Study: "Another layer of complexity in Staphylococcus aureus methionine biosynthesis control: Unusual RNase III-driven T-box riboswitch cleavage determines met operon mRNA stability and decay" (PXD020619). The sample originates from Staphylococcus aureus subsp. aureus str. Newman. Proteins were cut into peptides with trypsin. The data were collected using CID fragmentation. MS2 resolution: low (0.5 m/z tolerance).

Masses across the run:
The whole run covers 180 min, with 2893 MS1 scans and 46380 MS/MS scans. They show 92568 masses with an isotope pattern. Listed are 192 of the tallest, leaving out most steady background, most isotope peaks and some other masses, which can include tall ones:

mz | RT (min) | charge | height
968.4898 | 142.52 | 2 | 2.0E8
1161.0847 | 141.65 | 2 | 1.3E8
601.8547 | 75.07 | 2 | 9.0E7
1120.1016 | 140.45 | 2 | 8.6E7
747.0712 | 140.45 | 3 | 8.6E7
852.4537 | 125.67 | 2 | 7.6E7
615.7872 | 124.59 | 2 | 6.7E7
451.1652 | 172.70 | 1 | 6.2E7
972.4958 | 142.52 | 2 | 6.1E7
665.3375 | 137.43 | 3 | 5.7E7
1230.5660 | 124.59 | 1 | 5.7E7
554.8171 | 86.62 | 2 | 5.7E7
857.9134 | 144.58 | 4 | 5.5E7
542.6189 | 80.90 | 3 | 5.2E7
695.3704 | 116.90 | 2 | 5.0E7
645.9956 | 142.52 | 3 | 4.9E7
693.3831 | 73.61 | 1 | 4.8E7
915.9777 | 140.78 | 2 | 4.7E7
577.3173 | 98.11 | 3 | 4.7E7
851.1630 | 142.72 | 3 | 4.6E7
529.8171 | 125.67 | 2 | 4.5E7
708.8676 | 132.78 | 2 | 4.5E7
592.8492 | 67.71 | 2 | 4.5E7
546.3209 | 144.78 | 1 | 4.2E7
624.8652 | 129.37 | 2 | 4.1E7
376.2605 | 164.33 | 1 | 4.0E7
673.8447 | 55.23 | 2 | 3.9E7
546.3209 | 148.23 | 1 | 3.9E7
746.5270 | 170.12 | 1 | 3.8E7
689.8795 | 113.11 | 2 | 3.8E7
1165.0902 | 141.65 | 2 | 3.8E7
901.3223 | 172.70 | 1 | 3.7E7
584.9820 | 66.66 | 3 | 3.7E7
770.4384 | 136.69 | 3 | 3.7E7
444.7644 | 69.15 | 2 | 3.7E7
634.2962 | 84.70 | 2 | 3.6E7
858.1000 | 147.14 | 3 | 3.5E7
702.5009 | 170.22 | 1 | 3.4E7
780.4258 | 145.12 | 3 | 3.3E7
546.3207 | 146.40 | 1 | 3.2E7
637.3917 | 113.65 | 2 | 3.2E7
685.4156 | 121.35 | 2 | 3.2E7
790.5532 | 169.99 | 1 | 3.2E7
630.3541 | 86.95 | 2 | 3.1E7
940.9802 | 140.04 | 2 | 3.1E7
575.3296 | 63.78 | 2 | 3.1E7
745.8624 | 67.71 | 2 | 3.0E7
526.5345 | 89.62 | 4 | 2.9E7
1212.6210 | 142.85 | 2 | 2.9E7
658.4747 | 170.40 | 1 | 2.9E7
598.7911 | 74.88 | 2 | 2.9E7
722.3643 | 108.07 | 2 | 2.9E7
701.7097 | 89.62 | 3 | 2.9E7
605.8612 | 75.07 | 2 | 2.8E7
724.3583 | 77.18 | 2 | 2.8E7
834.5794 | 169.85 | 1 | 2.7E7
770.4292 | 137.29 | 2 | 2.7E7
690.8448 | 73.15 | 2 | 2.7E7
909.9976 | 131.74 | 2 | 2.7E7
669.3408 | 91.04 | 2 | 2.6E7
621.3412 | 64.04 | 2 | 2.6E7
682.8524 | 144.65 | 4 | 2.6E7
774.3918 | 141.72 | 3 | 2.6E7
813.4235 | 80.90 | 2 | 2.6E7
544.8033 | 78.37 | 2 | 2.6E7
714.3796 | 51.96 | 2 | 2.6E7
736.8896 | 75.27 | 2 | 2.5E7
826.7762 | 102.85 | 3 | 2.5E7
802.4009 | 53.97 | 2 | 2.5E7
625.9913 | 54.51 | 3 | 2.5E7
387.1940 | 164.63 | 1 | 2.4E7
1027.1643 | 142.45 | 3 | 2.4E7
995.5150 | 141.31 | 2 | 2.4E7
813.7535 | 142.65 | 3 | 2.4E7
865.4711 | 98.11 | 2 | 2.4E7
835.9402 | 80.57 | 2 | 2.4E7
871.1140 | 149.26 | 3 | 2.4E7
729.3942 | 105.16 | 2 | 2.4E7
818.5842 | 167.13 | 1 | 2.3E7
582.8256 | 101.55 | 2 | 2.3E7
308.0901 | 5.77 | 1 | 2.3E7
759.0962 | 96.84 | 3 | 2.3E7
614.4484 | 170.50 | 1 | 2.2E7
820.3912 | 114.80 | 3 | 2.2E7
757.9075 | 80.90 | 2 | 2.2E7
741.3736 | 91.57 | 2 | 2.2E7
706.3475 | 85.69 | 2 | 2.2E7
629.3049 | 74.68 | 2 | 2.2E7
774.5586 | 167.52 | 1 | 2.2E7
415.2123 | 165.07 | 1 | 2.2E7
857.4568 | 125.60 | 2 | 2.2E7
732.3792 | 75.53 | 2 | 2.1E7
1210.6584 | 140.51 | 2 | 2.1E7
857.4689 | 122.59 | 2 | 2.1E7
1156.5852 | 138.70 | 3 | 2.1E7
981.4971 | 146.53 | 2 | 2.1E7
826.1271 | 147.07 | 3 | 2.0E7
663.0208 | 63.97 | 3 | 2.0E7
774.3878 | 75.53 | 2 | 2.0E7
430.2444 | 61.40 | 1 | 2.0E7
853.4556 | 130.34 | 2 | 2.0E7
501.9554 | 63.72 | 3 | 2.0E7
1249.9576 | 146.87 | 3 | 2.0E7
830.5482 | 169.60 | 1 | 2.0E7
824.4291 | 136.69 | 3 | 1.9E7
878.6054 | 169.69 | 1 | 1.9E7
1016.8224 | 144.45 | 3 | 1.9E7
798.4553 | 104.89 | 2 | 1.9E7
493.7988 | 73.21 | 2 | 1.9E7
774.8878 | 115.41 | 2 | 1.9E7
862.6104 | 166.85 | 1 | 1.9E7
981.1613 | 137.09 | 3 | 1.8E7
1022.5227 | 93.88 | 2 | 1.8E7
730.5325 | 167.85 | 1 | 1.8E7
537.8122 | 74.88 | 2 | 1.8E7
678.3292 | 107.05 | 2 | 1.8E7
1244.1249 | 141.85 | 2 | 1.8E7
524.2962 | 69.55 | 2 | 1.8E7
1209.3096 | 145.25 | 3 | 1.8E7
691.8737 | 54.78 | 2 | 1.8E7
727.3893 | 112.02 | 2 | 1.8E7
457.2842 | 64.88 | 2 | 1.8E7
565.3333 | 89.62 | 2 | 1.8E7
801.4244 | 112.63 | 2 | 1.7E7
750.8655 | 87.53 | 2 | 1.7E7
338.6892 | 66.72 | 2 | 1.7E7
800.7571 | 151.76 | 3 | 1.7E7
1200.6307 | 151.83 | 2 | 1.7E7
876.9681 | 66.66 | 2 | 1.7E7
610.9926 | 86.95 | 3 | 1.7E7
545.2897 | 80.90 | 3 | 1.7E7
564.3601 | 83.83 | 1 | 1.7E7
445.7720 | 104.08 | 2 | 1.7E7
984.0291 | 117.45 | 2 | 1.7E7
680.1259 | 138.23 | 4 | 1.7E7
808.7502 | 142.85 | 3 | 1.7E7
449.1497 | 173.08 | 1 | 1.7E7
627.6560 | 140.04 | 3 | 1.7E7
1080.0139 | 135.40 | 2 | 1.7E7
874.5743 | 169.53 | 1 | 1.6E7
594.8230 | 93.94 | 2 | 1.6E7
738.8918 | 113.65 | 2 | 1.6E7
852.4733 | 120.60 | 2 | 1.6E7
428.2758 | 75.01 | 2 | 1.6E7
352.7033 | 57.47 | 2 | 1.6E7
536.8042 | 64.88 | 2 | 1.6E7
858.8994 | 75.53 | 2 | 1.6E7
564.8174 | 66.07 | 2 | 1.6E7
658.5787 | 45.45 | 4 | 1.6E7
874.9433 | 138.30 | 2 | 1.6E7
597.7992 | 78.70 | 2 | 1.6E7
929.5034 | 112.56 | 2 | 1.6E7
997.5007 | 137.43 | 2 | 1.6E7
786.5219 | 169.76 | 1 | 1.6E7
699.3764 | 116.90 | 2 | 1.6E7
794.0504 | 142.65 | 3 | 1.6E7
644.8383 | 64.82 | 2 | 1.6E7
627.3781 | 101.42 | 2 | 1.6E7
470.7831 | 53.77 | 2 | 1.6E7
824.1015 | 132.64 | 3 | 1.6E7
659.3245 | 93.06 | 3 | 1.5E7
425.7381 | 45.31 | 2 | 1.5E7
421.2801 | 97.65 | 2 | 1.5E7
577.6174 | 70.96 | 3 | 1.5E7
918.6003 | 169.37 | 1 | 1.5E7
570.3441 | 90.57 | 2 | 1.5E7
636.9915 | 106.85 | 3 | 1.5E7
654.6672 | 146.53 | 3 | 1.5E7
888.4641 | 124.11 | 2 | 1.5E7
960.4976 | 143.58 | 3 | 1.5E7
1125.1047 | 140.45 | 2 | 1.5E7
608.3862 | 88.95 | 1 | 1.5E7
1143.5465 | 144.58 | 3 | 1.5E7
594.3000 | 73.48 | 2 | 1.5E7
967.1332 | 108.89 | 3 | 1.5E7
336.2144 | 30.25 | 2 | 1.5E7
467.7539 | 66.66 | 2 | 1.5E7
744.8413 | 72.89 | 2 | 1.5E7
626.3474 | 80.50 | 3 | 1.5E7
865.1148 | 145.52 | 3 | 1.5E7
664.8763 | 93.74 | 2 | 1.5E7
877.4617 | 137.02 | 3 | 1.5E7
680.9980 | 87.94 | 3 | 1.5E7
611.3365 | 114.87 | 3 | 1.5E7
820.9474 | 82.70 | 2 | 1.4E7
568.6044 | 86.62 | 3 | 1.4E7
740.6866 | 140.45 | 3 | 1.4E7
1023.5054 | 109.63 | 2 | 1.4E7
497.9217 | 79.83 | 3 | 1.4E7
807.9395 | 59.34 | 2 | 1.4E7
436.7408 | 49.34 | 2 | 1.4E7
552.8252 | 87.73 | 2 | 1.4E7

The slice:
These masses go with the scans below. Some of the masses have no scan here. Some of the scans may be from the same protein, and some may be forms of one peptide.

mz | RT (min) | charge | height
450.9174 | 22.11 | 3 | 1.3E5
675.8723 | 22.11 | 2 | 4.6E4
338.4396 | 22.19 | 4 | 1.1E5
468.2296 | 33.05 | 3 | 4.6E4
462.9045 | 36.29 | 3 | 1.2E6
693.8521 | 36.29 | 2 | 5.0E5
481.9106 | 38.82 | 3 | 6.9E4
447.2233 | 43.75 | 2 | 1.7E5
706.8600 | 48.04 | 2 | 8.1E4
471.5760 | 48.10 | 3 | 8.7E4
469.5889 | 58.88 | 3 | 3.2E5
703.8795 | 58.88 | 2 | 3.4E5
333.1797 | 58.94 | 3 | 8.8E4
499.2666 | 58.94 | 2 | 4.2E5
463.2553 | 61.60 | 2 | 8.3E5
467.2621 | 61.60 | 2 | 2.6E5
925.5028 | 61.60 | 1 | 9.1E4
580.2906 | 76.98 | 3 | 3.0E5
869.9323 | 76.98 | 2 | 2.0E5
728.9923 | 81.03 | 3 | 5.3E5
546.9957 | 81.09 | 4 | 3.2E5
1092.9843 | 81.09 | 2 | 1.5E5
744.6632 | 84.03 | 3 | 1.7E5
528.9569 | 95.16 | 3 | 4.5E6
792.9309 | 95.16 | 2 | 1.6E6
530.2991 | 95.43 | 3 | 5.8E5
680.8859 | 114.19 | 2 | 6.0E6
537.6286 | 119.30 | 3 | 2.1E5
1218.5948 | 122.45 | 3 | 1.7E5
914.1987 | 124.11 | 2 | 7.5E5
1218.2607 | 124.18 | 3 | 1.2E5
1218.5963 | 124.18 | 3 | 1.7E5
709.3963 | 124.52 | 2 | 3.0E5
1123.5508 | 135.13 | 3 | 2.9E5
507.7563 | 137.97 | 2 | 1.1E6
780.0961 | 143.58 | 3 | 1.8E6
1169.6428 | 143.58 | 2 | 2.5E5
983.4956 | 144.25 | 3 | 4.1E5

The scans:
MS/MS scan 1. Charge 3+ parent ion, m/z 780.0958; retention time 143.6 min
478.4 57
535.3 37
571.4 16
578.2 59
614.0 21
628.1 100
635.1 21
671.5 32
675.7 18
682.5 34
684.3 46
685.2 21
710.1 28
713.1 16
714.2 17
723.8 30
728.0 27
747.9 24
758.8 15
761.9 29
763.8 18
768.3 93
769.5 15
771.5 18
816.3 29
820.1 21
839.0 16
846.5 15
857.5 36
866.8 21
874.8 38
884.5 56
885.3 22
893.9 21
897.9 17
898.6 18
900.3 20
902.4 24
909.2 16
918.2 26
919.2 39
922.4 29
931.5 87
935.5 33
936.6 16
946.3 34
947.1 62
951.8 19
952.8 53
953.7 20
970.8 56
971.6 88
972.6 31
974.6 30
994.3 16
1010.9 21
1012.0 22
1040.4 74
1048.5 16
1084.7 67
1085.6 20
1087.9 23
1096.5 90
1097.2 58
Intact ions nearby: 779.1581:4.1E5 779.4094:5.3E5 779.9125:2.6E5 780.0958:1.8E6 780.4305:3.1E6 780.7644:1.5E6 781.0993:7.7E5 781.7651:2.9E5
What each peak is: 478.4 (y(4)), 535.3 (y(5) +G), 682.5 (y(6) +F), 884.5 (y(8) +TT), 971.6 (y(9) +S), 1084.7 (y(10) +L), 857.5 (b(8)), 970.8 (b(9) +I), 628.1 (b(13)^2), 728.0 (b(15)^2 +LS), 931.5 (b(19)^2), 974.6 (b(20)^2 +S), 1040.4 (b(21)^2 +M), 1096.5 (b(22)^2 +L), 820.1 (b(17)-H2O^2), 885.3 (y(8) M+1), 972.6 (y(9) M+1), 1085.6 (y(10) M+1)
Sequence: SNSKDIVLIGAGVLSTTFGSMLK
Confidence: firm
Source protein: Probable malate:quinone oxidoreductase 2 (mqo2, P65424)

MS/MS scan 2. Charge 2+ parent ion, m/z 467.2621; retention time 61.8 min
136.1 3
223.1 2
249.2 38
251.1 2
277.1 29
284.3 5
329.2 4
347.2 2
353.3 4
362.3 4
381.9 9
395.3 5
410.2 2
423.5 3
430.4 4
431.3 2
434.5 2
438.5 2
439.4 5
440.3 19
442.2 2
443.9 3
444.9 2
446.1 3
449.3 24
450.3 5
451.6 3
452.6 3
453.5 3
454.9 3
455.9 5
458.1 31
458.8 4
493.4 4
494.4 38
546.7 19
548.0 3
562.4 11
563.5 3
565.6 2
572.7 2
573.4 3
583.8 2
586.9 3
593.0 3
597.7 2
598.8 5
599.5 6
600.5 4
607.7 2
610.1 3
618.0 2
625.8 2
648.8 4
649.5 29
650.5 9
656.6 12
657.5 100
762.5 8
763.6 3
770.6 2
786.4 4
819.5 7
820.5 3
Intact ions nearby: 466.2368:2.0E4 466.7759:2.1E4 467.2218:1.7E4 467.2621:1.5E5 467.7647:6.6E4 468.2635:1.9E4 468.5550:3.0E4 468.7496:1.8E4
What each peak is: 284.3 (y(2) +K[+8.0142]E), 494.4 (y(4) +PI), 657.5 (y(5) +Y), 770.6 (y(6) +L), 277.1 (b(2) +YL), 440.3 (b(3) +Y), 249.2 (a(2)), 458.1 (precursor-H2O^2)
Sequence: YLYPIK[+8.0142]E
Confidence: good
Source protein: Signal transduction protein TRAP (traP, Q7A2Q4)

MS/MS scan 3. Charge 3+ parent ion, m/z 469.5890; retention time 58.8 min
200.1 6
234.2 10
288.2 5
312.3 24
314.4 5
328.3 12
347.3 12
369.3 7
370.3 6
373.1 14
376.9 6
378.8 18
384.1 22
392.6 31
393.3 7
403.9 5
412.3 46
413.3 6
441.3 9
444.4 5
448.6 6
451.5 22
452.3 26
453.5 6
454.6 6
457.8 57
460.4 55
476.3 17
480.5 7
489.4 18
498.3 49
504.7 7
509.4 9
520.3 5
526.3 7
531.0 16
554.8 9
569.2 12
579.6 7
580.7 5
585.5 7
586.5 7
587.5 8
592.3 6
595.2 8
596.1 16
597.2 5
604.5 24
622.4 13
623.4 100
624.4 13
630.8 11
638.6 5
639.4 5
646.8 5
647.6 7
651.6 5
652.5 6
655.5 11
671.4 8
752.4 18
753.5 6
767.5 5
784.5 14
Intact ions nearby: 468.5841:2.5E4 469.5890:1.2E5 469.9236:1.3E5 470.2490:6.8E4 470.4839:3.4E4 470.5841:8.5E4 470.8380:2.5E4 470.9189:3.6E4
What each peak is: 234.2 (y(2) +SK), 347.3 (y(3) +I), 476.3 (y(4) +E), 623.4 (y(5) +F), 312.3 (y(5)^2), 752.4 (y(6) +E), 376.9 (y(6)^2), 441.3 (y(7)^2 +E), 498.3 (y(8)^2 +N), 554.8 (y(9)^2 +I), 604.5 (y(10)^2 +V), 200.1 (b(2) +AK), 412.3 (b(4) +VI), 526.3 (b(5) +N), 655.5 (b(6) +E), 328.3 (b(6)^2), 784.5 (b(7) +E), 392.6 (b(7)^2), 531.0 (b(9)^2 +FE), 587.5 (b(10)^2 +I), 630.8 (b(11)^2 +S), 489.4 (y(8)-H2O^2), 509.4 (b(5)-NH3), 767.5 (b(7)-NH3), 413.3 (b(4) M+1), 624.4 (y(5) M+1), 753.5 (y(6) M+1)
Sequence: AKVINEEFEISK
Confidence: firm
Source protein: Probable malate:quinone oxidoreductase 2 (mqo2, P65424)

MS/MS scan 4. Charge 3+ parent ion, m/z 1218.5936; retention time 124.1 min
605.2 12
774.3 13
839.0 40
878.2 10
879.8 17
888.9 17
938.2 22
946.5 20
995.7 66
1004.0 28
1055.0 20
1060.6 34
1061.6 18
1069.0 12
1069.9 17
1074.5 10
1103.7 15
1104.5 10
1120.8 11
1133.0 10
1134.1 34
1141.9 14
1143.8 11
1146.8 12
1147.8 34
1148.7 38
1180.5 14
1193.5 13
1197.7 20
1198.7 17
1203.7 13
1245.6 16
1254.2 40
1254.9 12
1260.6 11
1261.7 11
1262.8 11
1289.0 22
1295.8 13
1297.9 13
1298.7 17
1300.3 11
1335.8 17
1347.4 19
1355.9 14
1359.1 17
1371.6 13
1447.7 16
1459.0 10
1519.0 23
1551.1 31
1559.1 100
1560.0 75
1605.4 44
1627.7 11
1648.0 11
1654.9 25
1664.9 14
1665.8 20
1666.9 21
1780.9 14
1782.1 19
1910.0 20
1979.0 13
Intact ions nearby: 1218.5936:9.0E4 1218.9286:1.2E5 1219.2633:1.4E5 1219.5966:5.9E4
What each peak is: 946.5 (y(8)), 1060.6 (y(9) +N), 1147.8 (y(10) +S), 1260.6 (y(11) +L), 1664.9 (y(14) +FEQ), 1180.5 (y(20)^2), 1559.1 (y(27)^2), 1627.7 (y(28)^2 +H), 1148.7 (b(11)), 1295.8 (b(12) +F), 839.0 (b(15)^2 +N[+0.9840]HE), 938.2 (b(17)^2 +VV), 995.7 (b(18)^2 +D), 1069.0 (b(19)^2 +F), 1197.7 (b(21)^2 +EQ), 1297.9 (b(23)^2 +LS), 1061.6 (y(9) M+1)
Sequence: SIEAHPNATVQFN[+0.9840]HEVVDFEQLSNGQWEVTVK
Confidence: tentative
Other candidates: SIEAHPN[+0.9840]ATVQFNHEVVDFEQLSNGQWEVTVK - speculative
Too few site-determining ions to place the modification firmly.
Source protein: Probable malate:quinone oxidoreductase 2 (mqo2, P65424), if the peptide is right

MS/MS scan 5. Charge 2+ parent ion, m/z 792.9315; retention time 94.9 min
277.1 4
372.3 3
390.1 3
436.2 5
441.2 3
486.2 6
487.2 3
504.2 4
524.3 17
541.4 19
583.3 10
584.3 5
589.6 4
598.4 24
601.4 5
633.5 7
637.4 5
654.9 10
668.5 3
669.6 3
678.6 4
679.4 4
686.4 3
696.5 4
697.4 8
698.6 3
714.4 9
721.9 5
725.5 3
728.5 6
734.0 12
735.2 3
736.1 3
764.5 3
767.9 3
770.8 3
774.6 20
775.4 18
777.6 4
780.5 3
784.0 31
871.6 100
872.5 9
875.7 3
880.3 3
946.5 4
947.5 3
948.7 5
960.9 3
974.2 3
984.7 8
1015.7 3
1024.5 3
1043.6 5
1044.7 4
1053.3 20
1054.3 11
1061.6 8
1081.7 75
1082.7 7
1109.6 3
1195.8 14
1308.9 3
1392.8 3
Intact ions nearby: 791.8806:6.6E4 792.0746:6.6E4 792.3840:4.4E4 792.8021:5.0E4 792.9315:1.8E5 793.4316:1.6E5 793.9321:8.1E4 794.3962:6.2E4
What each peak is: 524.3 (y(4)), 637.4 (y(5) +I), 774.6 (y(6) +H), 871.6 (y(7) +P), 984.7 (y(8) +L), 1081.7 (y(9) +P), 541.4 (y(9)^2), 1195.8 (y(10) +N), 598.4 (y(10)^2), 1308.9 (y(11) +I), 654.9 (y(11)^2), 728.5 (y(12)^2 +F), 277.1 (b(2) +EF), 390.1 (b(3) +I), 504.2 (b(4) +N), 601.4 (b(5) +P), 714.4 (b(6) +L), 1061.6 (b(9) +PHI), 372.3 (b(3)-H2O), 486.2 (b(4)-H2O), 583.3 (b(5)-H2O), 696.5 (b(6)-H2O), 697.4 (b(6)-NH3), 1043.6 (b(9)-H2O), 1392.8 (b(12)-H2O), 686.4 (a(6)), 784.0 (precursor-H2O^2), 698.6 (b(6)-NH3 M+1), 872.5 (y(7) M+1), 1082.7 (y(9) M+1)
Sequence: EFINPLPHISYVR
Confidence: firm
Source protein: Probable malate:quinone oxidoreductase 2 (mqo2, P65424)

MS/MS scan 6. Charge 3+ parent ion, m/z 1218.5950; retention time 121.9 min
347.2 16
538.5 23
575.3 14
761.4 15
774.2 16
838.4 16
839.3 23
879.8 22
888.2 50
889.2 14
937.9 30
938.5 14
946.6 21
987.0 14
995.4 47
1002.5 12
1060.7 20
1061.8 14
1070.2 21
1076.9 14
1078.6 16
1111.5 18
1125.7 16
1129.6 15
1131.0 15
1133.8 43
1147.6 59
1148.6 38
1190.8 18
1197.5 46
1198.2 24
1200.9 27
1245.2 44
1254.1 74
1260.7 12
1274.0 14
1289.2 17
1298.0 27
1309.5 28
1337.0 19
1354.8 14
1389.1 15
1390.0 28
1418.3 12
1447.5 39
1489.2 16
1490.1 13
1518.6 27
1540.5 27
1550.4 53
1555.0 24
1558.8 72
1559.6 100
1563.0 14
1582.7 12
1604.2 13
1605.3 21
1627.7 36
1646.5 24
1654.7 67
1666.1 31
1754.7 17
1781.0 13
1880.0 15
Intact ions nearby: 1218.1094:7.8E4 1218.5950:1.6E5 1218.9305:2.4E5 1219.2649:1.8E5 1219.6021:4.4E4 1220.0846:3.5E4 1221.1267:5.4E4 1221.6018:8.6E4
What each peak is: 347.2 (y(3) +TVK), 575.3 (y(5) +EV), 761.4 (y(6) +W), 946.6 (y(8) +GQ), 1060.7 (y(9) +N), 1147.6 (y(10) +S), 1260.7 (y(11) +L), 1558.8 (y(27)^2), 1627.7 (y(28)^2 +H), 538.5 (b(5)), 774.2 (b(14)^2), 839.3 (b(15)^2 +E), 888.2 (b(16)^2 +V), 937.9 (b(17)^2 +V), 995.4 (b(18)^2 +D), 1133.8 (b(20)^2 +FE), 1197.5 (b(21)^2 +Q), 1298.0 (b(23)^2 +LS), 1354.8 (b(24)^2 +N), 1447.5 (b(26)^2 +GQ), 1540.5 (b(27)^2 +W), 1654.7 (b(29)^2 +EV), 1754.7 (b(31)^2 +TV), 1129.6 (y(10)-H2O), 1002.5 (b(10)-H2O), 1254.1 (b(22)^2 or y(21)^2), 1061.8 (y(9) M+1)
Sequence: SIEAHPNATVQFN[+0.9840]HEVVDFEQLSNGQWEVTVK
Confidence: speculative
Other candidates: SIEAHPNATVQFNHEVVDFEQ[+0.9840]LSNGQWEVTVK - speculative; SIEAHPN[+0.9840]ATVQFNHEVVDFEQLSNGQWEVTVK - speculative; SIEAHPNATVQ[+0.9840]FNHEVVDFEQLSNGQWEVTVK - speculative
Too few site-determining ions to place the modification firmly.
Source protein: Probable malate:quinone oxidoreductase 2 (mqo2, P65424), if the peptide is right

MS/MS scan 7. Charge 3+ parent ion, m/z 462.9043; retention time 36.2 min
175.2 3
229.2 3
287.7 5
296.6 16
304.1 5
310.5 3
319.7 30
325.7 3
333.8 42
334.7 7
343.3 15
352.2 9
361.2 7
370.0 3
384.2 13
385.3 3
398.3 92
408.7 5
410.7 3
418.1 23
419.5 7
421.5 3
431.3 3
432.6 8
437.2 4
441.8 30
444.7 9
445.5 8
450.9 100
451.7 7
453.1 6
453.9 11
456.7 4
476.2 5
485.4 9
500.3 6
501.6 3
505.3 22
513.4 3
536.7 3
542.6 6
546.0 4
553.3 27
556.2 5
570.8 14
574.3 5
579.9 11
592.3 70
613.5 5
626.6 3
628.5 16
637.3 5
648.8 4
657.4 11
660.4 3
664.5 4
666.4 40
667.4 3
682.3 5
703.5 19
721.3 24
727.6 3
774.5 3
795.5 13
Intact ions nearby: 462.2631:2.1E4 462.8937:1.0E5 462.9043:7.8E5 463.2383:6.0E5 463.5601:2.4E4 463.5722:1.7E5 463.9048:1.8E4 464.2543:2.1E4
What each peak is: 175.2 (y(1) +R), 304.1 (y(2) +E), 505.3 (y(4) +SN), 592.3 (y(5) +S), 296.6 (y(5)^2), 721.3 (y(6) +E), 361.2 (y(6)^2), 579.9 (y(10)^2), 637.3 (y(11)^2 +D), 229.2 (b(2) +LD), 553.3 (b(5) +RPA), 666.4 (b(6) +I), 333.8 (b(6)^2), 795.5 (b(7) +E), 398.3 (b(7)^2), 441.8 (b(8)^2 +S), 485.4 (b(9)^2 +S), 574.3 (y(5)-H2O), 352.2 (y(6)-H2O^2), 570.8 (y(10)-H2O^2), 628.5 (y(11)-H2O^2), 418.1 (y(3) or y(7)^2), 444.7 (y(8)-NH3^2 or y(8)-H2O^2), 667.4 (b(6) M+1)
Sequence: LDRPAIESSNER
Confidence: firm
Source protein: Probable malate:quinone oxidoreductase 2 (mqo2, P65424)

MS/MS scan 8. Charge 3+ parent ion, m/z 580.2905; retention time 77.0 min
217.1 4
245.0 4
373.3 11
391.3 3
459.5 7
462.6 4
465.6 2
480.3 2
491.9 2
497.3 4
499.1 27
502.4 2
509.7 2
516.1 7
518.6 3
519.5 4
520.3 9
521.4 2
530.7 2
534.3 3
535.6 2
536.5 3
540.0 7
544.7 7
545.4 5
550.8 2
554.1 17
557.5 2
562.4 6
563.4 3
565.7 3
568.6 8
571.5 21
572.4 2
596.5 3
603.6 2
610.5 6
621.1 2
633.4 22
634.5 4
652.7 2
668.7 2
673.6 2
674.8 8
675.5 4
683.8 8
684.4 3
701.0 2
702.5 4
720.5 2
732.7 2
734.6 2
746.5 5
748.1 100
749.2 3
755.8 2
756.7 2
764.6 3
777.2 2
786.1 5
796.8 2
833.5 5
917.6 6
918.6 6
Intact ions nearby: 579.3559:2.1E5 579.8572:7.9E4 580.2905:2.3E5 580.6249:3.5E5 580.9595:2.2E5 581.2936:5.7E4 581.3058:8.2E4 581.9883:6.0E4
What each peak is: 391.3 (y(3) +DEK), 520.3 (y(4) +E), 633.4 (y(5) +I), 746.5 (y(6) +L), 833.5 (y(7) +S), 683.8 (y(12)^2), 373.3 (b(3) +KMI), 557.5 (b(5) +PS), 720.5 (b(6) +Y), 497.3 (b(9)^2 +GES), 554.1 (b(10)^2 +L), 610.5 (b(11)^2 +I), 702.5 (b(6)-H2O), 521.4 (y(4) M+1), 634.5 (y(5) M+1)
Sequence: KMIPSYGESLIEDEK
Confidence: firm
Source protein: Probable malate:quinone oxidoreductase 2 (mqo2, P65424)

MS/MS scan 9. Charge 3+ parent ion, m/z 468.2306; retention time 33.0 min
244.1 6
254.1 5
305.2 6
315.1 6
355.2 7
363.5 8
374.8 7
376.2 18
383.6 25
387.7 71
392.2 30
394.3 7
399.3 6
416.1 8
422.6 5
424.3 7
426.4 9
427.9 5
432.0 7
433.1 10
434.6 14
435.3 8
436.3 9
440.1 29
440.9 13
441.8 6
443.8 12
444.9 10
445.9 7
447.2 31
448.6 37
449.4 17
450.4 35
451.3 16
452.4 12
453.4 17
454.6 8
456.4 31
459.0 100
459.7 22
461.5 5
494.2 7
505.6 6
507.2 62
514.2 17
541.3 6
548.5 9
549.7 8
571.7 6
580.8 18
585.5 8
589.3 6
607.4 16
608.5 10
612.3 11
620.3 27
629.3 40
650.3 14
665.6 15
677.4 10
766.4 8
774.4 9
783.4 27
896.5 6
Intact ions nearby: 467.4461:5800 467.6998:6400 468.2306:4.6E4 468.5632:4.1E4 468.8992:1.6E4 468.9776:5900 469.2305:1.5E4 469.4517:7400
What each peak is: 305.2 (y(3) +ASK), 376.2 (y(4) +A), 507.2 (y(5) +M), 620.3 (y(6) +I), 677.4 (y(7) +G), 774.4 (y(8) +P), 387.7 (y(8)^2), 629.3 (b(5)), 315.1 (b(5)^2), 783.4 (b(7) +PG), 392.2 (b(7)^2), 896.5 (b(8) +I), 448.6 (b(8)^2), 514.2 (b(9)^2 +M), 585.5 (b(11)^2 +AA), 612.3 (b(5)-NH3)
Sequence: [+57.0215]-GREDNPGIMAASK
Confidence: tentative
Other candidates: GRE[+57.0215]DNPGIMAASK - speculative; GRED[+57.0215]NPGIMAASK - speculative
Too few site-determining ions to place the modification firmly.
Source protein: Probable malate:quinone oxidoreductase 2 (mqo2, P65424), if the peptide is right

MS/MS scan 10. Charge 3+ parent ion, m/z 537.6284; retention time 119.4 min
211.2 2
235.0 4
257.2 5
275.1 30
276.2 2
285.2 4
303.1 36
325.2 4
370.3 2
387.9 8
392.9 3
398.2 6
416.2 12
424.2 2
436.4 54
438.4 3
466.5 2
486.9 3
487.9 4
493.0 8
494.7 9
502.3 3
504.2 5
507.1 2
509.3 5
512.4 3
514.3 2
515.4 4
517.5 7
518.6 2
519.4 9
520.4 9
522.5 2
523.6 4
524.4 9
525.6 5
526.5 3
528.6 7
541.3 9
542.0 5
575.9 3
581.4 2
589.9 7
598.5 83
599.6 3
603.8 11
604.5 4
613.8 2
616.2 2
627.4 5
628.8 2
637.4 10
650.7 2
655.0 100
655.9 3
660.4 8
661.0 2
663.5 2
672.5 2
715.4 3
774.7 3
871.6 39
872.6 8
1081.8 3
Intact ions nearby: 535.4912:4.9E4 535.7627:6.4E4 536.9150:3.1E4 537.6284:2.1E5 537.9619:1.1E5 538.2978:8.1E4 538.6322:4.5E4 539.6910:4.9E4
Relative to scan 5, the neutral mass is about 26.01 Da heavier. Shared peaks include that scan's y(4), y(5), y(7), y(9)^2, y(10)^2 and y(11)^2. Moved by the same mass: scan 5's b(2) to 303.1, b(3) to 416.2, b(5) to 627.4.
What each peak is: 524.4 (y(4)), 637.4 (y(5) +I), 387.9 (y(6)^2 +H), 871.6 (y(7) +P), 436.4 (y(7)^2), 493.0 (y(8)^2 +L), 541.3 (y(9)^2 +P), 598.5 (y(10)^2 +N), 655.0 (y(11)^2 +I), 303.1 (b(2) +[+26.0157]-EF), 416.2 (b(3) +I), 627.4 (b(5) +NP), 487.9 (b(8)^2 +LPH), 257.2 (y(2)-NH3), 285.2 (b(2)-H2O), 398.2 (b(3)-H2O), 512.4 (b(4)-H2O), 275.1 (a(2)), 502.3 (a(4)), 872.6 (y(7) M+1)
Sequence: [+26.0157]-EFINPLPHISYVR
Confidence: good
Source protein: Probable malate:quinone oxidoreductase 2 (mqo2, P65424)

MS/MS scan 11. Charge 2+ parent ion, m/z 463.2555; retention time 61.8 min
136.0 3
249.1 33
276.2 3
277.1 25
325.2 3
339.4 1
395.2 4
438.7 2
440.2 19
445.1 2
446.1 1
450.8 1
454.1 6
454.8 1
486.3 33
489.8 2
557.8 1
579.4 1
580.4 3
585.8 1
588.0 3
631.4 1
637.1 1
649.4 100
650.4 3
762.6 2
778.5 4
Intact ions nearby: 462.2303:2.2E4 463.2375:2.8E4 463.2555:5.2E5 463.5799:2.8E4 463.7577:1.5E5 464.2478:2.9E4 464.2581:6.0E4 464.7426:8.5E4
Against scan 2, the neutral mass is about 8.01 Da lighter. Recurring here: scan 2's b(2) and b(3). Moved by the same mass: scan 2's y(2) to 276.2, y(4) to 486.3, y(5) to 649.4, y(6) to 762.6.
What each peak is: 276.2 (y(2) +KE), 486.3 (y(4) +PI), 649.4 (y(5) +Y), 325.2 (y(5)^2), 762.6 (y(6) +L), 277.1 (b(2) +YL), 440.2 (b(3) +Y), 650.4 (b(5) +PI), 778.5 (b(6) +K), 631.4 (y(5)-H2O), 249.1 (a(2))
Sequence: YLYPIKE
Confidence: firm
Source protein: Signal transduction protein TRAP (traP, Q7A2Q4)

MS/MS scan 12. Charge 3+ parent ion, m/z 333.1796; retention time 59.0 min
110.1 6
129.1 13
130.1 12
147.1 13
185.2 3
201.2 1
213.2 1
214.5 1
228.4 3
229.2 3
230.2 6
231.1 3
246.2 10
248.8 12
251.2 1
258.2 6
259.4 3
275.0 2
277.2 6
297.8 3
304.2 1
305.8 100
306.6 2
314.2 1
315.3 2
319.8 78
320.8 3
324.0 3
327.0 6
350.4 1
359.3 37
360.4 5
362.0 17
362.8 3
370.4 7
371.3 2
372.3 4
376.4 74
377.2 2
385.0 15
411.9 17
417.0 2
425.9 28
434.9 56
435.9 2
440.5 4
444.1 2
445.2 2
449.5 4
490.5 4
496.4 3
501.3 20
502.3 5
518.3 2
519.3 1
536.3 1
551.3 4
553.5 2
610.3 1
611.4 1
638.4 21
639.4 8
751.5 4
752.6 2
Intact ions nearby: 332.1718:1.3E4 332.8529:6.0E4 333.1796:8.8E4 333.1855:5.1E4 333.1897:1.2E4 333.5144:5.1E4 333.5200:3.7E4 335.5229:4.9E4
What each peak is: 147.1 (y(1) +K), 246.2 (y(2) +V), 359.3 (y(3) +L), 496.4 (y(4) +H), 248.8 (y(4)^2), 277.2 (y(5)^2 +G), 370.4 (y(6)^2 +W), 444.1 (y(7)^2 +F), 129.1 (y(1)-H2O), 110.1 (immonium H), 360.4 (y(3) M+1)
Sequence: [-17.0265]-QFWGHLVK
Confidence: firm
Source protein: Probable malate:quinone oxidoreductase 2 (mqo2, P65424)

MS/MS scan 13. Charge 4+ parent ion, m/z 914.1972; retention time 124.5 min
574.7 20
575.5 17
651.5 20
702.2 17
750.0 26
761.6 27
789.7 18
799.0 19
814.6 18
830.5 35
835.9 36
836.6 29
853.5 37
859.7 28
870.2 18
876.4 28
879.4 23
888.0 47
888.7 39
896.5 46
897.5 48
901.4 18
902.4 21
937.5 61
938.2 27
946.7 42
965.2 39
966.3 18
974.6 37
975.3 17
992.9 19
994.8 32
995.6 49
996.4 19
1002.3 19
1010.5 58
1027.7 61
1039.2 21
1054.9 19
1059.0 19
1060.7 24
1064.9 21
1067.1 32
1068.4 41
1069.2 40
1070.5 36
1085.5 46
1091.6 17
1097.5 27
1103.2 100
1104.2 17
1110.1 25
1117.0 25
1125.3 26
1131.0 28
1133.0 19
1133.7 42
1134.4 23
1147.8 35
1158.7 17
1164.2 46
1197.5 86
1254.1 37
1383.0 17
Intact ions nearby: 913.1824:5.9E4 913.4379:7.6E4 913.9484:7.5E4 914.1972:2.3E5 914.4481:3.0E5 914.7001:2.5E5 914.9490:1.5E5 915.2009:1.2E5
What each peak is: 761.6 (y(6)), 946.7 (y(8) +GQ), 1060.7 (y(9) +N), 835.9 (y(21)^3), 888.0 (b(16)^2), 937.5 (b(17)^2 +V), 994.8 (b(18)^2 +D), 1068.4 (b(19)^2 +F), 1133.0 (b(20)^2 +E), 1197.5 (b(21)^2 +Q), 1383.0 (b(25)^2), 965.2 (b(26)^3 +Q), 574.7 (b(11)^2 or y(10)^2)
Sequence: SIEAHPNATVQFNHEVVDFEQLSNGQWEVTVK as its M+1 isotope
Confidence: tentative
Other candidates: SIEAHPNATVQFNHEVVDFEQ[+0.9840]LSNGQWEVTVK - speculative; SIEAHPNATVQFN[+0.9840]HEVVDFEQLSNGQWEVTVK - speculative; SIEAHPN[+0.9840]ATVQFNHEVVDFEQLSNGQWEVTVK - speculative
Source protein: Probable malate:quinone oxidoreductase 2 (mqo2, P65424), if the peptide is right

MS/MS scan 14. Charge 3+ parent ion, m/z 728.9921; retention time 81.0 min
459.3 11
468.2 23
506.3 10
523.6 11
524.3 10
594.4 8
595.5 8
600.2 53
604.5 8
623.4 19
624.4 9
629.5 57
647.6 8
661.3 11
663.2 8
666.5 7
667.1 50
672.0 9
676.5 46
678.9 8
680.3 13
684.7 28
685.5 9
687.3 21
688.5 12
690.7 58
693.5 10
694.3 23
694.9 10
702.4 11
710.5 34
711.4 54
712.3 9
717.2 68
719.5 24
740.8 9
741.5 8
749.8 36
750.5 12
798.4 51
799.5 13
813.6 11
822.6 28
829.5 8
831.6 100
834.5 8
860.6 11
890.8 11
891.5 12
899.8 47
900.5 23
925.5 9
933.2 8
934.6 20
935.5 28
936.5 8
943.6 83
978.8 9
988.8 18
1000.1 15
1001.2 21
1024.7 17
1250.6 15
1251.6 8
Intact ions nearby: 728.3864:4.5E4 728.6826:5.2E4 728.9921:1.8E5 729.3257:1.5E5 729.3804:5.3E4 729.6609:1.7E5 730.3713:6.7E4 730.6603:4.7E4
What each peak is: 711.4 (y(5)), 798.4 (y(6) +S), 935.5 (y(7) +H), 468.2 (y(7)^2), 604.5 (y(10)^2 +SGQ), 647.6 (y(11)^2 +S), 676.5 (y(12)^2 +G), 749.8 (y(13)^2 +F), 831.6 (y(14)^2 +Y), 899.8 (y(15)^2 +H), 600.2 (y(15)^3), 943.6 (y(16)^2 +S), 629.5 (y(16)^3), 1000.1 (y(17)^2 +L), 667.1 (y(17)^3), 690.7 (y(18)^3 +A), 524.3 (b(5)), 687.3 (b(6) +Y), 834.5 (b(7) +F), 891.5 (b(8) +G), 1250.6 (b(12)), 1001.2 (b(18)^2), 506.3 (b(5)-H2O), 694.3 (b(13)^2 or y(5)-NH3), 688.5 (b(6) M+1), 712.3 (y(5) M+1), 799.5 (y(6) M+1), 1251.6 (b(12) M+1)
Sequence: DALSHYFGSSGQHSSYFER[+10.0083]
Confidence: firm
Source protein: Signal transduction protein TRAP (traP, Q7A2Q4)

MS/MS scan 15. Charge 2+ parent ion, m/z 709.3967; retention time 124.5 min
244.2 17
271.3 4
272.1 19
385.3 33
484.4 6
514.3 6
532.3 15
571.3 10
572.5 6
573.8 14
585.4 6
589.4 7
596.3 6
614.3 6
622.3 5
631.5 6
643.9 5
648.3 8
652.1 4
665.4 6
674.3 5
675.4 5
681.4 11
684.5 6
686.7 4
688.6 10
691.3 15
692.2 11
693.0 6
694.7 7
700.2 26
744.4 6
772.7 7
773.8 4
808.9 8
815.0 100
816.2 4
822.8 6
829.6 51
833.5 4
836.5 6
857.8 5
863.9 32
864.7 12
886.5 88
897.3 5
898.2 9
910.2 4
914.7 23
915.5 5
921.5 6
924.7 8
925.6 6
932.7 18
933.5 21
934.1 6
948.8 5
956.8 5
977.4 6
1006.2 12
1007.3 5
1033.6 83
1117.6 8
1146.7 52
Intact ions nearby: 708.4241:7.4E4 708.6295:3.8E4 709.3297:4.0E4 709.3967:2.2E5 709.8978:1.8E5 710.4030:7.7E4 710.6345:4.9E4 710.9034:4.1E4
What each peak is: 585.4 (y(6)), 829.6 (y(8) +PF), 886.5 (y(9) +G), 1033.6 (y(10) +F), 1146.7 (y(11) +L), 573.8 (y(11)^2), 272.1 (b(2) +[+57.0215]-TL), 385.3 (b(3) +L), 532.3 (b(4) +F), 589.4 (b(5) +G), 833.5 (b(7) +PF), 1117.6 (b(10) +ANV), 571.3 (b(5)-H2O), 244.2 (y(2) or a(2)), 700.2 (precursor-H2O^2)
Sequence: [+57.0215]-TLLFGPFANVGPK
Confidence: tentative
Source protein: Probable malate:quinone oxidoreductase 2 (mqo2, P65424), if the peptide is right

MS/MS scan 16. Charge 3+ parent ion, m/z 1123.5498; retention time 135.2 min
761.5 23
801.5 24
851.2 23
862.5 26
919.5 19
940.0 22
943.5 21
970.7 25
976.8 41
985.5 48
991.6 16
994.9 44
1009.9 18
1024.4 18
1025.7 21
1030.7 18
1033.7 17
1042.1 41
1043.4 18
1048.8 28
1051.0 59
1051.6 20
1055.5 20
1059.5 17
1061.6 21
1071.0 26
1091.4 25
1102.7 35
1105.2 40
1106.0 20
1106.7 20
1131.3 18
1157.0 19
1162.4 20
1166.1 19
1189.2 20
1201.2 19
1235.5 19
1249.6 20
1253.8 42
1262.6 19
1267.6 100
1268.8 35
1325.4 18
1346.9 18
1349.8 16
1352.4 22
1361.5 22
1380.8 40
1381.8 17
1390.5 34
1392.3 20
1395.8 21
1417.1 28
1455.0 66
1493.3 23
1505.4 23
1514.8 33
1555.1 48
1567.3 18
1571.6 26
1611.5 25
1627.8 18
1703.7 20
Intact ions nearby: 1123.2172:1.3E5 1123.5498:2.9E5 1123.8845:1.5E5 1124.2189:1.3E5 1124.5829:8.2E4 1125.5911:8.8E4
What each peak is: 761.5 (y(7)), 862.5 (y(8) +T), 991.6 (y(9) +E), 1267.6 (y(11) +FE), 1380.8 (y(12) +I), 1627.8 (y(29)^2), 851.2 (b(15)^2), 994.9 (b(18)^2 +TSV), 1051.0 (b(19)^2 +I), 1189.2 (b(21)^2 +FE), 1253.8 (b(22)^2 +E), 1390.5 (b(25)^2 +TDG), 1455.0 (b(26)^2 +E), 1555.1 (b(28)^2 +TV), 1611.5 (b(29)^2 +L), 1249.6 (y(11)-H2O), 985.5 (b(18)-H2O^2), 1381.8 (y(12) M+1)
Sequence: INNPTHQLFQFSASDTSVIFEETDGETVLK as its M+1 isotope
Confidence: fair
Source protein: Signal transduction protein TRAP (traP, Q7A2Q4), if the peptide is right

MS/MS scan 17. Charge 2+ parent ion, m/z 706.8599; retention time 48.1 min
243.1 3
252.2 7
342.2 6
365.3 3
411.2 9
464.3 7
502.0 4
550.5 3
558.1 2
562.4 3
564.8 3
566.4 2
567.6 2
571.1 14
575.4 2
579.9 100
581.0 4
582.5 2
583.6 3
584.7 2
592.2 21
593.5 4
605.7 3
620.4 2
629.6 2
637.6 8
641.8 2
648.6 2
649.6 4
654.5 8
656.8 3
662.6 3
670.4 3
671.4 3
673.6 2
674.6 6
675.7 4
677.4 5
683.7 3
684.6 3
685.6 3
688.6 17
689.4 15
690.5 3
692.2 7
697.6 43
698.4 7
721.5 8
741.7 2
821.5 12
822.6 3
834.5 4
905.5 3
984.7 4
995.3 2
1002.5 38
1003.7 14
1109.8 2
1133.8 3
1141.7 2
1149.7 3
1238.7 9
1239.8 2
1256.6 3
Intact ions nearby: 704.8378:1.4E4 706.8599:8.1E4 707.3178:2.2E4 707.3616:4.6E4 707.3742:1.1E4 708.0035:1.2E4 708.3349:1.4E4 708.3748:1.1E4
Compared with scan 7, the neutral mass is about 26.01 Da heavier. Recurring here: scan 7's y(5) and y(10)^2. Moved by the same mass: that scan's b(7) to 821.5.
What each peak is: 592.2 (y(5)), 834.5 (y(7) +IE), 905.5 (y(8) +A), 1002.5 (y(9) +P), 579.9 (y(10)^2 +R), 411.2 (b(3) +[+26.0157]-LDR), 821.5 (b(7)), 1109.8 (b(10) +SSN), 1238.7 (b(11) +E), 571.1 (y(10)-H2O^2), 1256.6 (y(11)-NH3), 562.4 (b(5)-NH3), 697.6 (precursor-H2O^2), 822.6 (b(7) M+1), 1003.7 (y(9) M+1), 1239.8 (b(11) M+1)
Sequence: [+26.0157]-LDRPAIESSNER
Confidence: good
Source protein: Probable malate:quinone oxidoreductase 2 (mqo2, P65424)

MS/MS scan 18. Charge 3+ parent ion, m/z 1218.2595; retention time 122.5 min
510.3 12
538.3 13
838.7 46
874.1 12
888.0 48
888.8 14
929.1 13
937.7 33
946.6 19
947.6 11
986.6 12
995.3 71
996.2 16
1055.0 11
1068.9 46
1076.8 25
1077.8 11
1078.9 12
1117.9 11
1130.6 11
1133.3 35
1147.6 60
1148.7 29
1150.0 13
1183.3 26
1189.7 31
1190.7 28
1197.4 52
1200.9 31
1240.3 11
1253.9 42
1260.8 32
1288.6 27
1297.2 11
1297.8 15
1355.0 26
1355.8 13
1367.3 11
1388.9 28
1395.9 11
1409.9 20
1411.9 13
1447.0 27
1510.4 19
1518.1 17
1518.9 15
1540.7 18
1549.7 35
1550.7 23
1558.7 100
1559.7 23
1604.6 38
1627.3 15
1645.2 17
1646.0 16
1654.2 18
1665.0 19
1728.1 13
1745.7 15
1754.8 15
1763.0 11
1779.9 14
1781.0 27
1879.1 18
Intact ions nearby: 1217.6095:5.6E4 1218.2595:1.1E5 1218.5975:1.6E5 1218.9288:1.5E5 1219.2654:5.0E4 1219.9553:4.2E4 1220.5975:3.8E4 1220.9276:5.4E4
What each peak is: 946.6 (y(8)), 1147.6 (y(10) +SN), 1260.8 (y(11) +L), 1388.9 (y(12) +Q), 1518.1 (y(13) +E), 1665.0 (y(14) +F), 1779.9 (y(15) +D), 1879.1 (y(16) +V), 1558.7 (y(27)^2), 1627.3 (y(28)^2 +H), 1189.7 (y(31)^3 +IEA), 538.3 (b(5)), 1409.9 (b(13)), 838.7 (b(15)^2 +HE), 888.0 (b(16)^2 +V), 937.7 (b(17)^2 +V), 995.3 (b(18)^2 +D), 1068.9 (b(19)^2 +F), 1133.3 (b(20)^2 +E), 1197.4 (b(21)^2 +Q), 1253.9 (b(22)^2 +L), 1297.2 (b(23)^2 +S), 1447.0 (b(26)^2 +NGQ), 1604.6 (b(28)^2 +WE), 1130.6 (b(11)-H2O or y(10)-NH3), 1654.2 (b(29)^2 or y(29)-NH3^2), 947.6 (y(8) M+1), 1518.9 (y(13) M+1)
Sequence: SIEAHPNATVQFNHEVVDFEQLSNGQWEVTVK
Confidence: firm
Source protein: Probable malate:quinone oxidoreductase 2 (mqo2, P65424)

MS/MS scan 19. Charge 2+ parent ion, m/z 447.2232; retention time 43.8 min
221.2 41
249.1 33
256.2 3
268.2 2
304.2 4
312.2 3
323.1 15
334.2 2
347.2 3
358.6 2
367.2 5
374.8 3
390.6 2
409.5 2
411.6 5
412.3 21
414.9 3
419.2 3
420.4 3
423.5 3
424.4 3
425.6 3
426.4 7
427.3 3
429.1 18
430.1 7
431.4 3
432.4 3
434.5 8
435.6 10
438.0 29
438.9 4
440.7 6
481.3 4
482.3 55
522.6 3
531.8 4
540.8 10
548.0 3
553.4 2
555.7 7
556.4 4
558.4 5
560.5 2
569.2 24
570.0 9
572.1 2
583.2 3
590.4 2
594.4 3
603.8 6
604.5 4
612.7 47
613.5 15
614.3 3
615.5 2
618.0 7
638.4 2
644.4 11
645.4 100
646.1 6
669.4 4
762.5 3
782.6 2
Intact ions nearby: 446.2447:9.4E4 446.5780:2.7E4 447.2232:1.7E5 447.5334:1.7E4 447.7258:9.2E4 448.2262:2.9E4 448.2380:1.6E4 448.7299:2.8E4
What each peak is: 256.2 (y(2) +AR[+10.0083]), 482.3 (y(4) +PE), 645.4 (y(5) +Y), 323.1 (y(5)^2), 249.1 (b(2) +TF), 412.3 (b(3) +Y), 638.4 (b(5) +PE), 221.2 (a(2)), 438.0 (precursor-H2O^2)
Sequence: TFYPEAR[+10.0083]
Confidence: fair
Source protein: Probable malate:quinone oxidoreductase 2 (mqo2, P65424), if the peptide is right

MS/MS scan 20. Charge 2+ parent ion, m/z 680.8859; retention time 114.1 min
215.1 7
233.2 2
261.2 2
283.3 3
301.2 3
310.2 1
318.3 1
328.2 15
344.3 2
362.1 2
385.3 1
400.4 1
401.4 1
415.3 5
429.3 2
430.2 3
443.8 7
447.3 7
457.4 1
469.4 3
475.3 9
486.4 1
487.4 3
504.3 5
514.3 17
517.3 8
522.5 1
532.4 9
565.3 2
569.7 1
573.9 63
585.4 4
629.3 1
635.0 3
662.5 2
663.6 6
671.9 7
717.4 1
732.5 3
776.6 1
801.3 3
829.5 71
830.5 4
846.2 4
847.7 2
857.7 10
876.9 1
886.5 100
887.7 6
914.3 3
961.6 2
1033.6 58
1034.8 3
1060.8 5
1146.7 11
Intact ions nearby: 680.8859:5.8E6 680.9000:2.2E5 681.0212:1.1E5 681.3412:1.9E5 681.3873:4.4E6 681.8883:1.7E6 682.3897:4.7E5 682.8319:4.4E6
What each peak is: 301.2 (y(3) +GPK), 585.4 (y(6) +ANV), 732.5 (y(7) +F), 829.5 (y(8) +P), 415.3 (y(8)^2), 886.5 (y(9) +G), 443.8 (y(9)^2), 1033.6 (y(10) +F), 517.3 (y(10)^2), 1146.7 (y(11) +L), 573.9 (y(11)^2), 215.1 (b(2) +TL), 328.2 (b(3) +L), 475.3 (b(4) +F), 532.4 (b(5) +G), 961.6 (b(9)), 1060.8 (b(10) +V), 283.3 (y(3)-H2O), 447.3 (a(4)), 504.3 (a(5)), 514.3 (y(5) or b(5)-H2O), 671.9 (precursor-H2O^2), 887.7 (y(9) M+1), 1034.8 (y(10) M+1)
Sequence: TLLFGPFANVGPK
Confidence: firm
Source protein: Probable malate:quinone oxidoreductase 2 (mqo2, P65424)

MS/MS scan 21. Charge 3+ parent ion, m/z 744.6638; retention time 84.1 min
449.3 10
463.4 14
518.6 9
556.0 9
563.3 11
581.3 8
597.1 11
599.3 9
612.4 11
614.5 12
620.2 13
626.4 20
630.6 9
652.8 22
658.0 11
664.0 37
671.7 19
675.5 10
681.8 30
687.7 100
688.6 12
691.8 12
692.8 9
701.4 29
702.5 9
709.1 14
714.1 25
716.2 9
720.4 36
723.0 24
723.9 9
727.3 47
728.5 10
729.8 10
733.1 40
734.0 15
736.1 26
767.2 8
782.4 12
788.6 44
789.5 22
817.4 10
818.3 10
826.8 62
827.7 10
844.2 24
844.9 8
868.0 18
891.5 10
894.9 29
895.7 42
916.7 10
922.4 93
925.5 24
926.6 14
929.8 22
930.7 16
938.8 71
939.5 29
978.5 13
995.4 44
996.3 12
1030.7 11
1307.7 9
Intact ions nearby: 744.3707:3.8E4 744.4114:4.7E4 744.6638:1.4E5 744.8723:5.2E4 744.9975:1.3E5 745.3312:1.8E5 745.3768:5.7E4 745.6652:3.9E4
What each peak is: 614.5 (y(4)), 701.4 (y(5) +S), 788.6 (y(6) +S), 925.5 (y(7) +H), 463.4 (y(7)^2), 556.0 (y(9)^2 +GQ), 599.3 (y(10)^2 +S), 671.7 (y(12)^2 +GS), 826.8 (y(14)^2 +YF), 894.9 (y(15)^2 +H), 938.8 (y(16)^2 +S), 995.4 (y(17)^2 +L), 664.0 (y(17)^3), 1030.7 (y(18)^2 +A), 687.7 (y(18)^3), 581.3 (b(5)), 518.6 (b(9)^2), 1307.7 (b(12) +SGQ), 723.0 (b(13)^2 +H), 563.3 (b(5)-H2O), 714.1 (b(13)-H2O^2), 891.5 (b(7) or b(16)^2), 702.5 (y(5) M+1), 789.5 (y(6) M+1), 926.6 (y(7) M+1)
Sequence: [+57.0215]-DALSHYFGSSGQHSSYFER
Confidence: fair
Other candidates: D[+57.0215]ALSHYFGSSGQHSSYFER - speculative
Too few site-determining ions to place the modification firmly.
Source protein: Signal transduction protein TRAP (traP, Q7A2Q4), if the peptide is right

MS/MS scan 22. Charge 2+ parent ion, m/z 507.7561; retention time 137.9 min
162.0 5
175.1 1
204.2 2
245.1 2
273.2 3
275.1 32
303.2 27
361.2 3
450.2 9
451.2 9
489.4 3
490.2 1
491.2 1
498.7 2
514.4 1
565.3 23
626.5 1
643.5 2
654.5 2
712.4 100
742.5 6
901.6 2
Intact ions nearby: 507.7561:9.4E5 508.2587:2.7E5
What each peak is: no ion series assigned
Sequence: no peptide assigned

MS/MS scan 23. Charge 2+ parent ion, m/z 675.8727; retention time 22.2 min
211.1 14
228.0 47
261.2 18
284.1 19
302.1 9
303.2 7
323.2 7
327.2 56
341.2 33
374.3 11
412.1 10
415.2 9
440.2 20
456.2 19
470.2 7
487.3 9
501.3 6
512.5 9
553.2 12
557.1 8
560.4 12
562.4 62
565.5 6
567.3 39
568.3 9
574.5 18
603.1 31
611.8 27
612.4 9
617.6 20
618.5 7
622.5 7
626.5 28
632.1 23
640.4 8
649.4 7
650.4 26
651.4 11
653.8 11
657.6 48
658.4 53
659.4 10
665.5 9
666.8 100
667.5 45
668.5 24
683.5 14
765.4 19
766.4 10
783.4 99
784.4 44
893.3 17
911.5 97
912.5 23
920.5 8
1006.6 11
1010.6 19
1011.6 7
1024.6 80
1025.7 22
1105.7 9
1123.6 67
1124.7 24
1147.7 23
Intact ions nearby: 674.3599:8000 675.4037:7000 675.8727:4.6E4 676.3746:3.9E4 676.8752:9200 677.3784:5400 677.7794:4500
What each peak is: 341.2 (y(3) +HGK), 470.2 (y(4) +E), 567.3 (y(5) +P), 783.4 (y(7) +DT), 911.5 (y(8) +K), 456.2 (y(8)^2), 1024.6 (y(9) +I), 1123.6 (y(10) +V), 562.4 (y(10)^2), 626.5 (y(11)^2 +Q), 228.0 (b(2) +VQ), 327.2 (b(3) +V), 440.2 (b(4) +I), 683.5 (b(6) +KD), 1010.6 (b(9) +TPE), 1147.7 (b(10) +H), 574.5 (b(10)^2), 603.1 (b(11)^2 +G), 323.2 (y(3)-H2O), 650.4 (y(6)-H2O), 765.4 (y(7)-H2O), 1006.6 (y(9)-H2O), 1105.7 (y(10)-H2O), 211.1 (b(2)-NH3), 665.5 (b(6)-H2O), 565.5 (b(10)-H2O^2), 666.8 (precursor-H2O^2), 651.4 (y(6)-H2O M+1), 912.5 (y(8) M+1), 1011.6 (b(9) M+1), 1025.7 (y(9) M+1), 1124.7 (y(10) M+1)
Sequence: VQVIKDTPEHGK
Confidence: firm
Source protein: Probable malate:quinone oxidoreductase 2 (mqo2, P65424)

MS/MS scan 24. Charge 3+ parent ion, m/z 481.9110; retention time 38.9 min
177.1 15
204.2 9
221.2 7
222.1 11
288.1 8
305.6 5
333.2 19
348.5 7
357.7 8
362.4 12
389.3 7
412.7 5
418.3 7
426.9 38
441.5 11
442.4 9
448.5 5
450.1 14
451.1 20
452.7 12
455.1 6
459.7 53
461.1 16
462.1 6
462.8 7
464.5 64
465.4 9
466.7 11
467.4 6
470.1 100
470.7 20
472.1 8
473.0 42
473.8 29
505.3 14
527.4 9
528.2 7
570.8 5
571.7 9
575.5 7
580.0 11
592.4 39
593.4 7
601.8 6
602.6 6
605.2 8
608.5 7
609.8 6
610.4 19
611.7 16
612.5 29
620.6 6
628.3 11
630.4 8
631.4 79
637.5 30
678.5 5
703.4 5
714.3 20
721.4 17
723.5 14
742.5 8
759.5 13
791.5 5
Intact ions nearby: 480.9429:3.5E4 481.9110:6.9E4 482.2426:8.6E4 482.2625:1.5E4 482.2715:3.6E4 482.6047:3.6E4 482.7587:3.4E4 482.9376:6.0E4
Compared with scan 7, the neutral mass is about 57.02 Da heavier. Recurring here: scan 7's y(4), y(5), y(6), y(10)^2 and y(11)^2. Shifted by that mass, divided by the ion's charge: that scan's b(5) to 610.4, b(6) to 723.5, b(6)^2 to 362.4, b(7)^2 to 426.9, b(8)^2 to 470.1.
What each peak is: 505.3 (y(4)), 592.4 (y(5) +S), 721.4 (y(6) +E), 580.0 (y(10)^2), 637.5 (y(11)^2 +D), 610.4 (b(5)), 723.5 (b(6) +I), 362.4 (b(6)^2), 426.9 (b(7)^2 +E), 470.1 (b(8)^2 +S), 703.4 (y(6)-H2O)
Sequence: [+57.0215]-LDRPAIESSNER
Confidence: fair
Source protein: Probable malate:quinone oxidoreductase 2 (mqo2, P65424), if the peptide is right

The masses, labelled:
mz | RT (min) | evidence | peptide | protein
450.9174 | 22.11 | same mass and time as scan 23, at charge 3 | VQVIKDTPEHGK | mqo2
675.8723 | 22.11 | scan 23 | VQVIKDTPEHGK | mqo2
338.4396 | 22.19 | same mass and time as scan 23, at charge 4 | VQVIKDTPEHGK | mqo2
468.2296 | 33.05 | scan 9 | [+57.0215]-GREDNPGIMAASK (only a guess) | mqo2, if the peptide is right
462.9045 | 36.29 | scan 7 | LDRPAIESSNER | mqo2
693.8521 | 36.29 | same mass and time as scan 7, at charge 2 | LDRPAIESSNER | mqo2
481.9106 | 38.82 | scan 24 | [+57.0215]-LDRPAIESSNER (uncertain) | mqo2, if the peptide is right
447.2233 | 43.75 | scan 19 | TFYPEAR[+10.0083] (uncertain) | mqo2, if the peptide is right
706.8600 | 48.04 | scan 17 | [+26.0157]-LDRPAIESSNER | mqo2
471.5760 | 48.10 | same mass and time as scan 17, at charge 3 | [+26.0157]-LDRPAIESSNER | mqo2
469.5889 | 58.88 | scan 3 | AKVINEEFEISK | mqo2
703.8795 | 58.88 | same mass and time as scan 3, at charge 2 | AKVINEEFEISK | mqo2
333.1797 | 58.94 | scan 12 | [-17.0265]-QFWGHLVK | mqo2
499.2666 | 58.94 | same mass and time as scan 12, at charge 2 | [-17.0265]-QFWGHLVK | mqo2
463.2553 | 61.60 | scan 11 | YLYPIKE | traP
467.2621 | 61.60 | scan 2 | YLYPIK[+8.0142]E | traP
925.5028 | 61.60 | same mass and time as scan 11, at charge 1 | YLYPIKE | traP
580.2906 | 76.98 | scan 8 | KMIPSYGESLIEDEK | mqo2
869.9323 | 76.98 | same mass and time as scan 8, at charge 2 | KMIPSYGESLIEDEK | mqo2
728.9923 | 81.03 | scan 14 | DALSHYFGSSGQHSSYFER[+10.0083] | traP
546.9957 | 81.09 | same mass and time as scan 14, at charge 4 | DALSHYFGSSGQHSSYFER[+10.0083] | traP
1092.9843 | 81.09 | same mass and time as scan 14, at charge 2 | DALSHYFGSSGQHSSYFER[+10.0083] | traP
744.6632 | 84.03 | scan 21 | [+57.0215]-DALSHYFGSSGQHSSYFER (uncertain) | traP, if the peptide is right
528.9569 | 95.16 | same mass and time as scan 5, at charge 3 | EFINPLPHISYVR | mqo2
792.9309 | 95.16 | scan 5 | EFINPLPHISYVR | mqo2
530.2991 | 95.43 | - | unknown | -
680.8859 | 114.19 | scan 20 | TLLFGPFANVGPK | mqo2
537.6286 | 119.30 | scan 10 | [+26.0157]-EFINPLPHISYVR | mqo2
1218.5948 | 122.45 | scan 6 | SIEAHPNATVQFN[+0.9840]HEVVDFEQLSNGQWEVTVK (only a guess) | mqo2, if the peptide is right
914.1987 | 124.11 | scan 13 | SIEAHPNATVQFNHEVVDFEQLSNGQWEVTVK as its M+1 isotope (uncertain) | mqo2, if the peptide is right
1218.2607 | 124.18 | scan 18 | SIEAHPNATVQFNHEVVDFEQLSNGQWEVTVK | mqo2
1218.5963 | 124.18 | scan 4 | SIEAHPNATVQFN[+0.9840]HEVVDFEQLSNGQWEVTVK (uncertain) | mqo2, if the peptide is right
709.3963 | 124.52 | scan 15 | [+57.0215]-TLLFGPFANVGPK (only a guess) | mqo2, if the peptide is right
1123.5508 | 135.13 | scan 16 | INNPTHQLFQFSASDTSVIFEETDGETVLK as its M+1 isotope (uncertain) | traP, if the peptide is right
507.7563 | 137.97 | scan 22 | unknown | -
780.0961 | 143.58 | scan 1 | SNSKDIVLIGAGVLSTTFGSMLK | mqo2
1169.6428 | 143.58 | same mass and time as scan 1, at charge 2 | SNSKDIVLIGAGVLSTTFGSMLK | mqo2
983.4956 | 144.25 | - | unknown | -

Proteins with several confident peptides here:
- Scans 1, 3, 5, 7, 8, 10, 12, 17, 18, 20 and 23: 9 peptides of Probable malate:quinone oxidoreductase 2 (mqo2, P65424). These scans cover residues 4-26, 40-51, 80-99, 108-120, 194-225, 314-326, 398-409 and 464-478 of its 498 residues. Scans 4, 6, 9, 13, 15, 19 and 24 may belong here too.
- Scans 2, 11 and 14: 2 peptides of Signal transduction protein TRAP (traP, Q7A2Q4). These scans cover residues 142-167 of its 167 residues. Scans 16 and 21 may belong here too.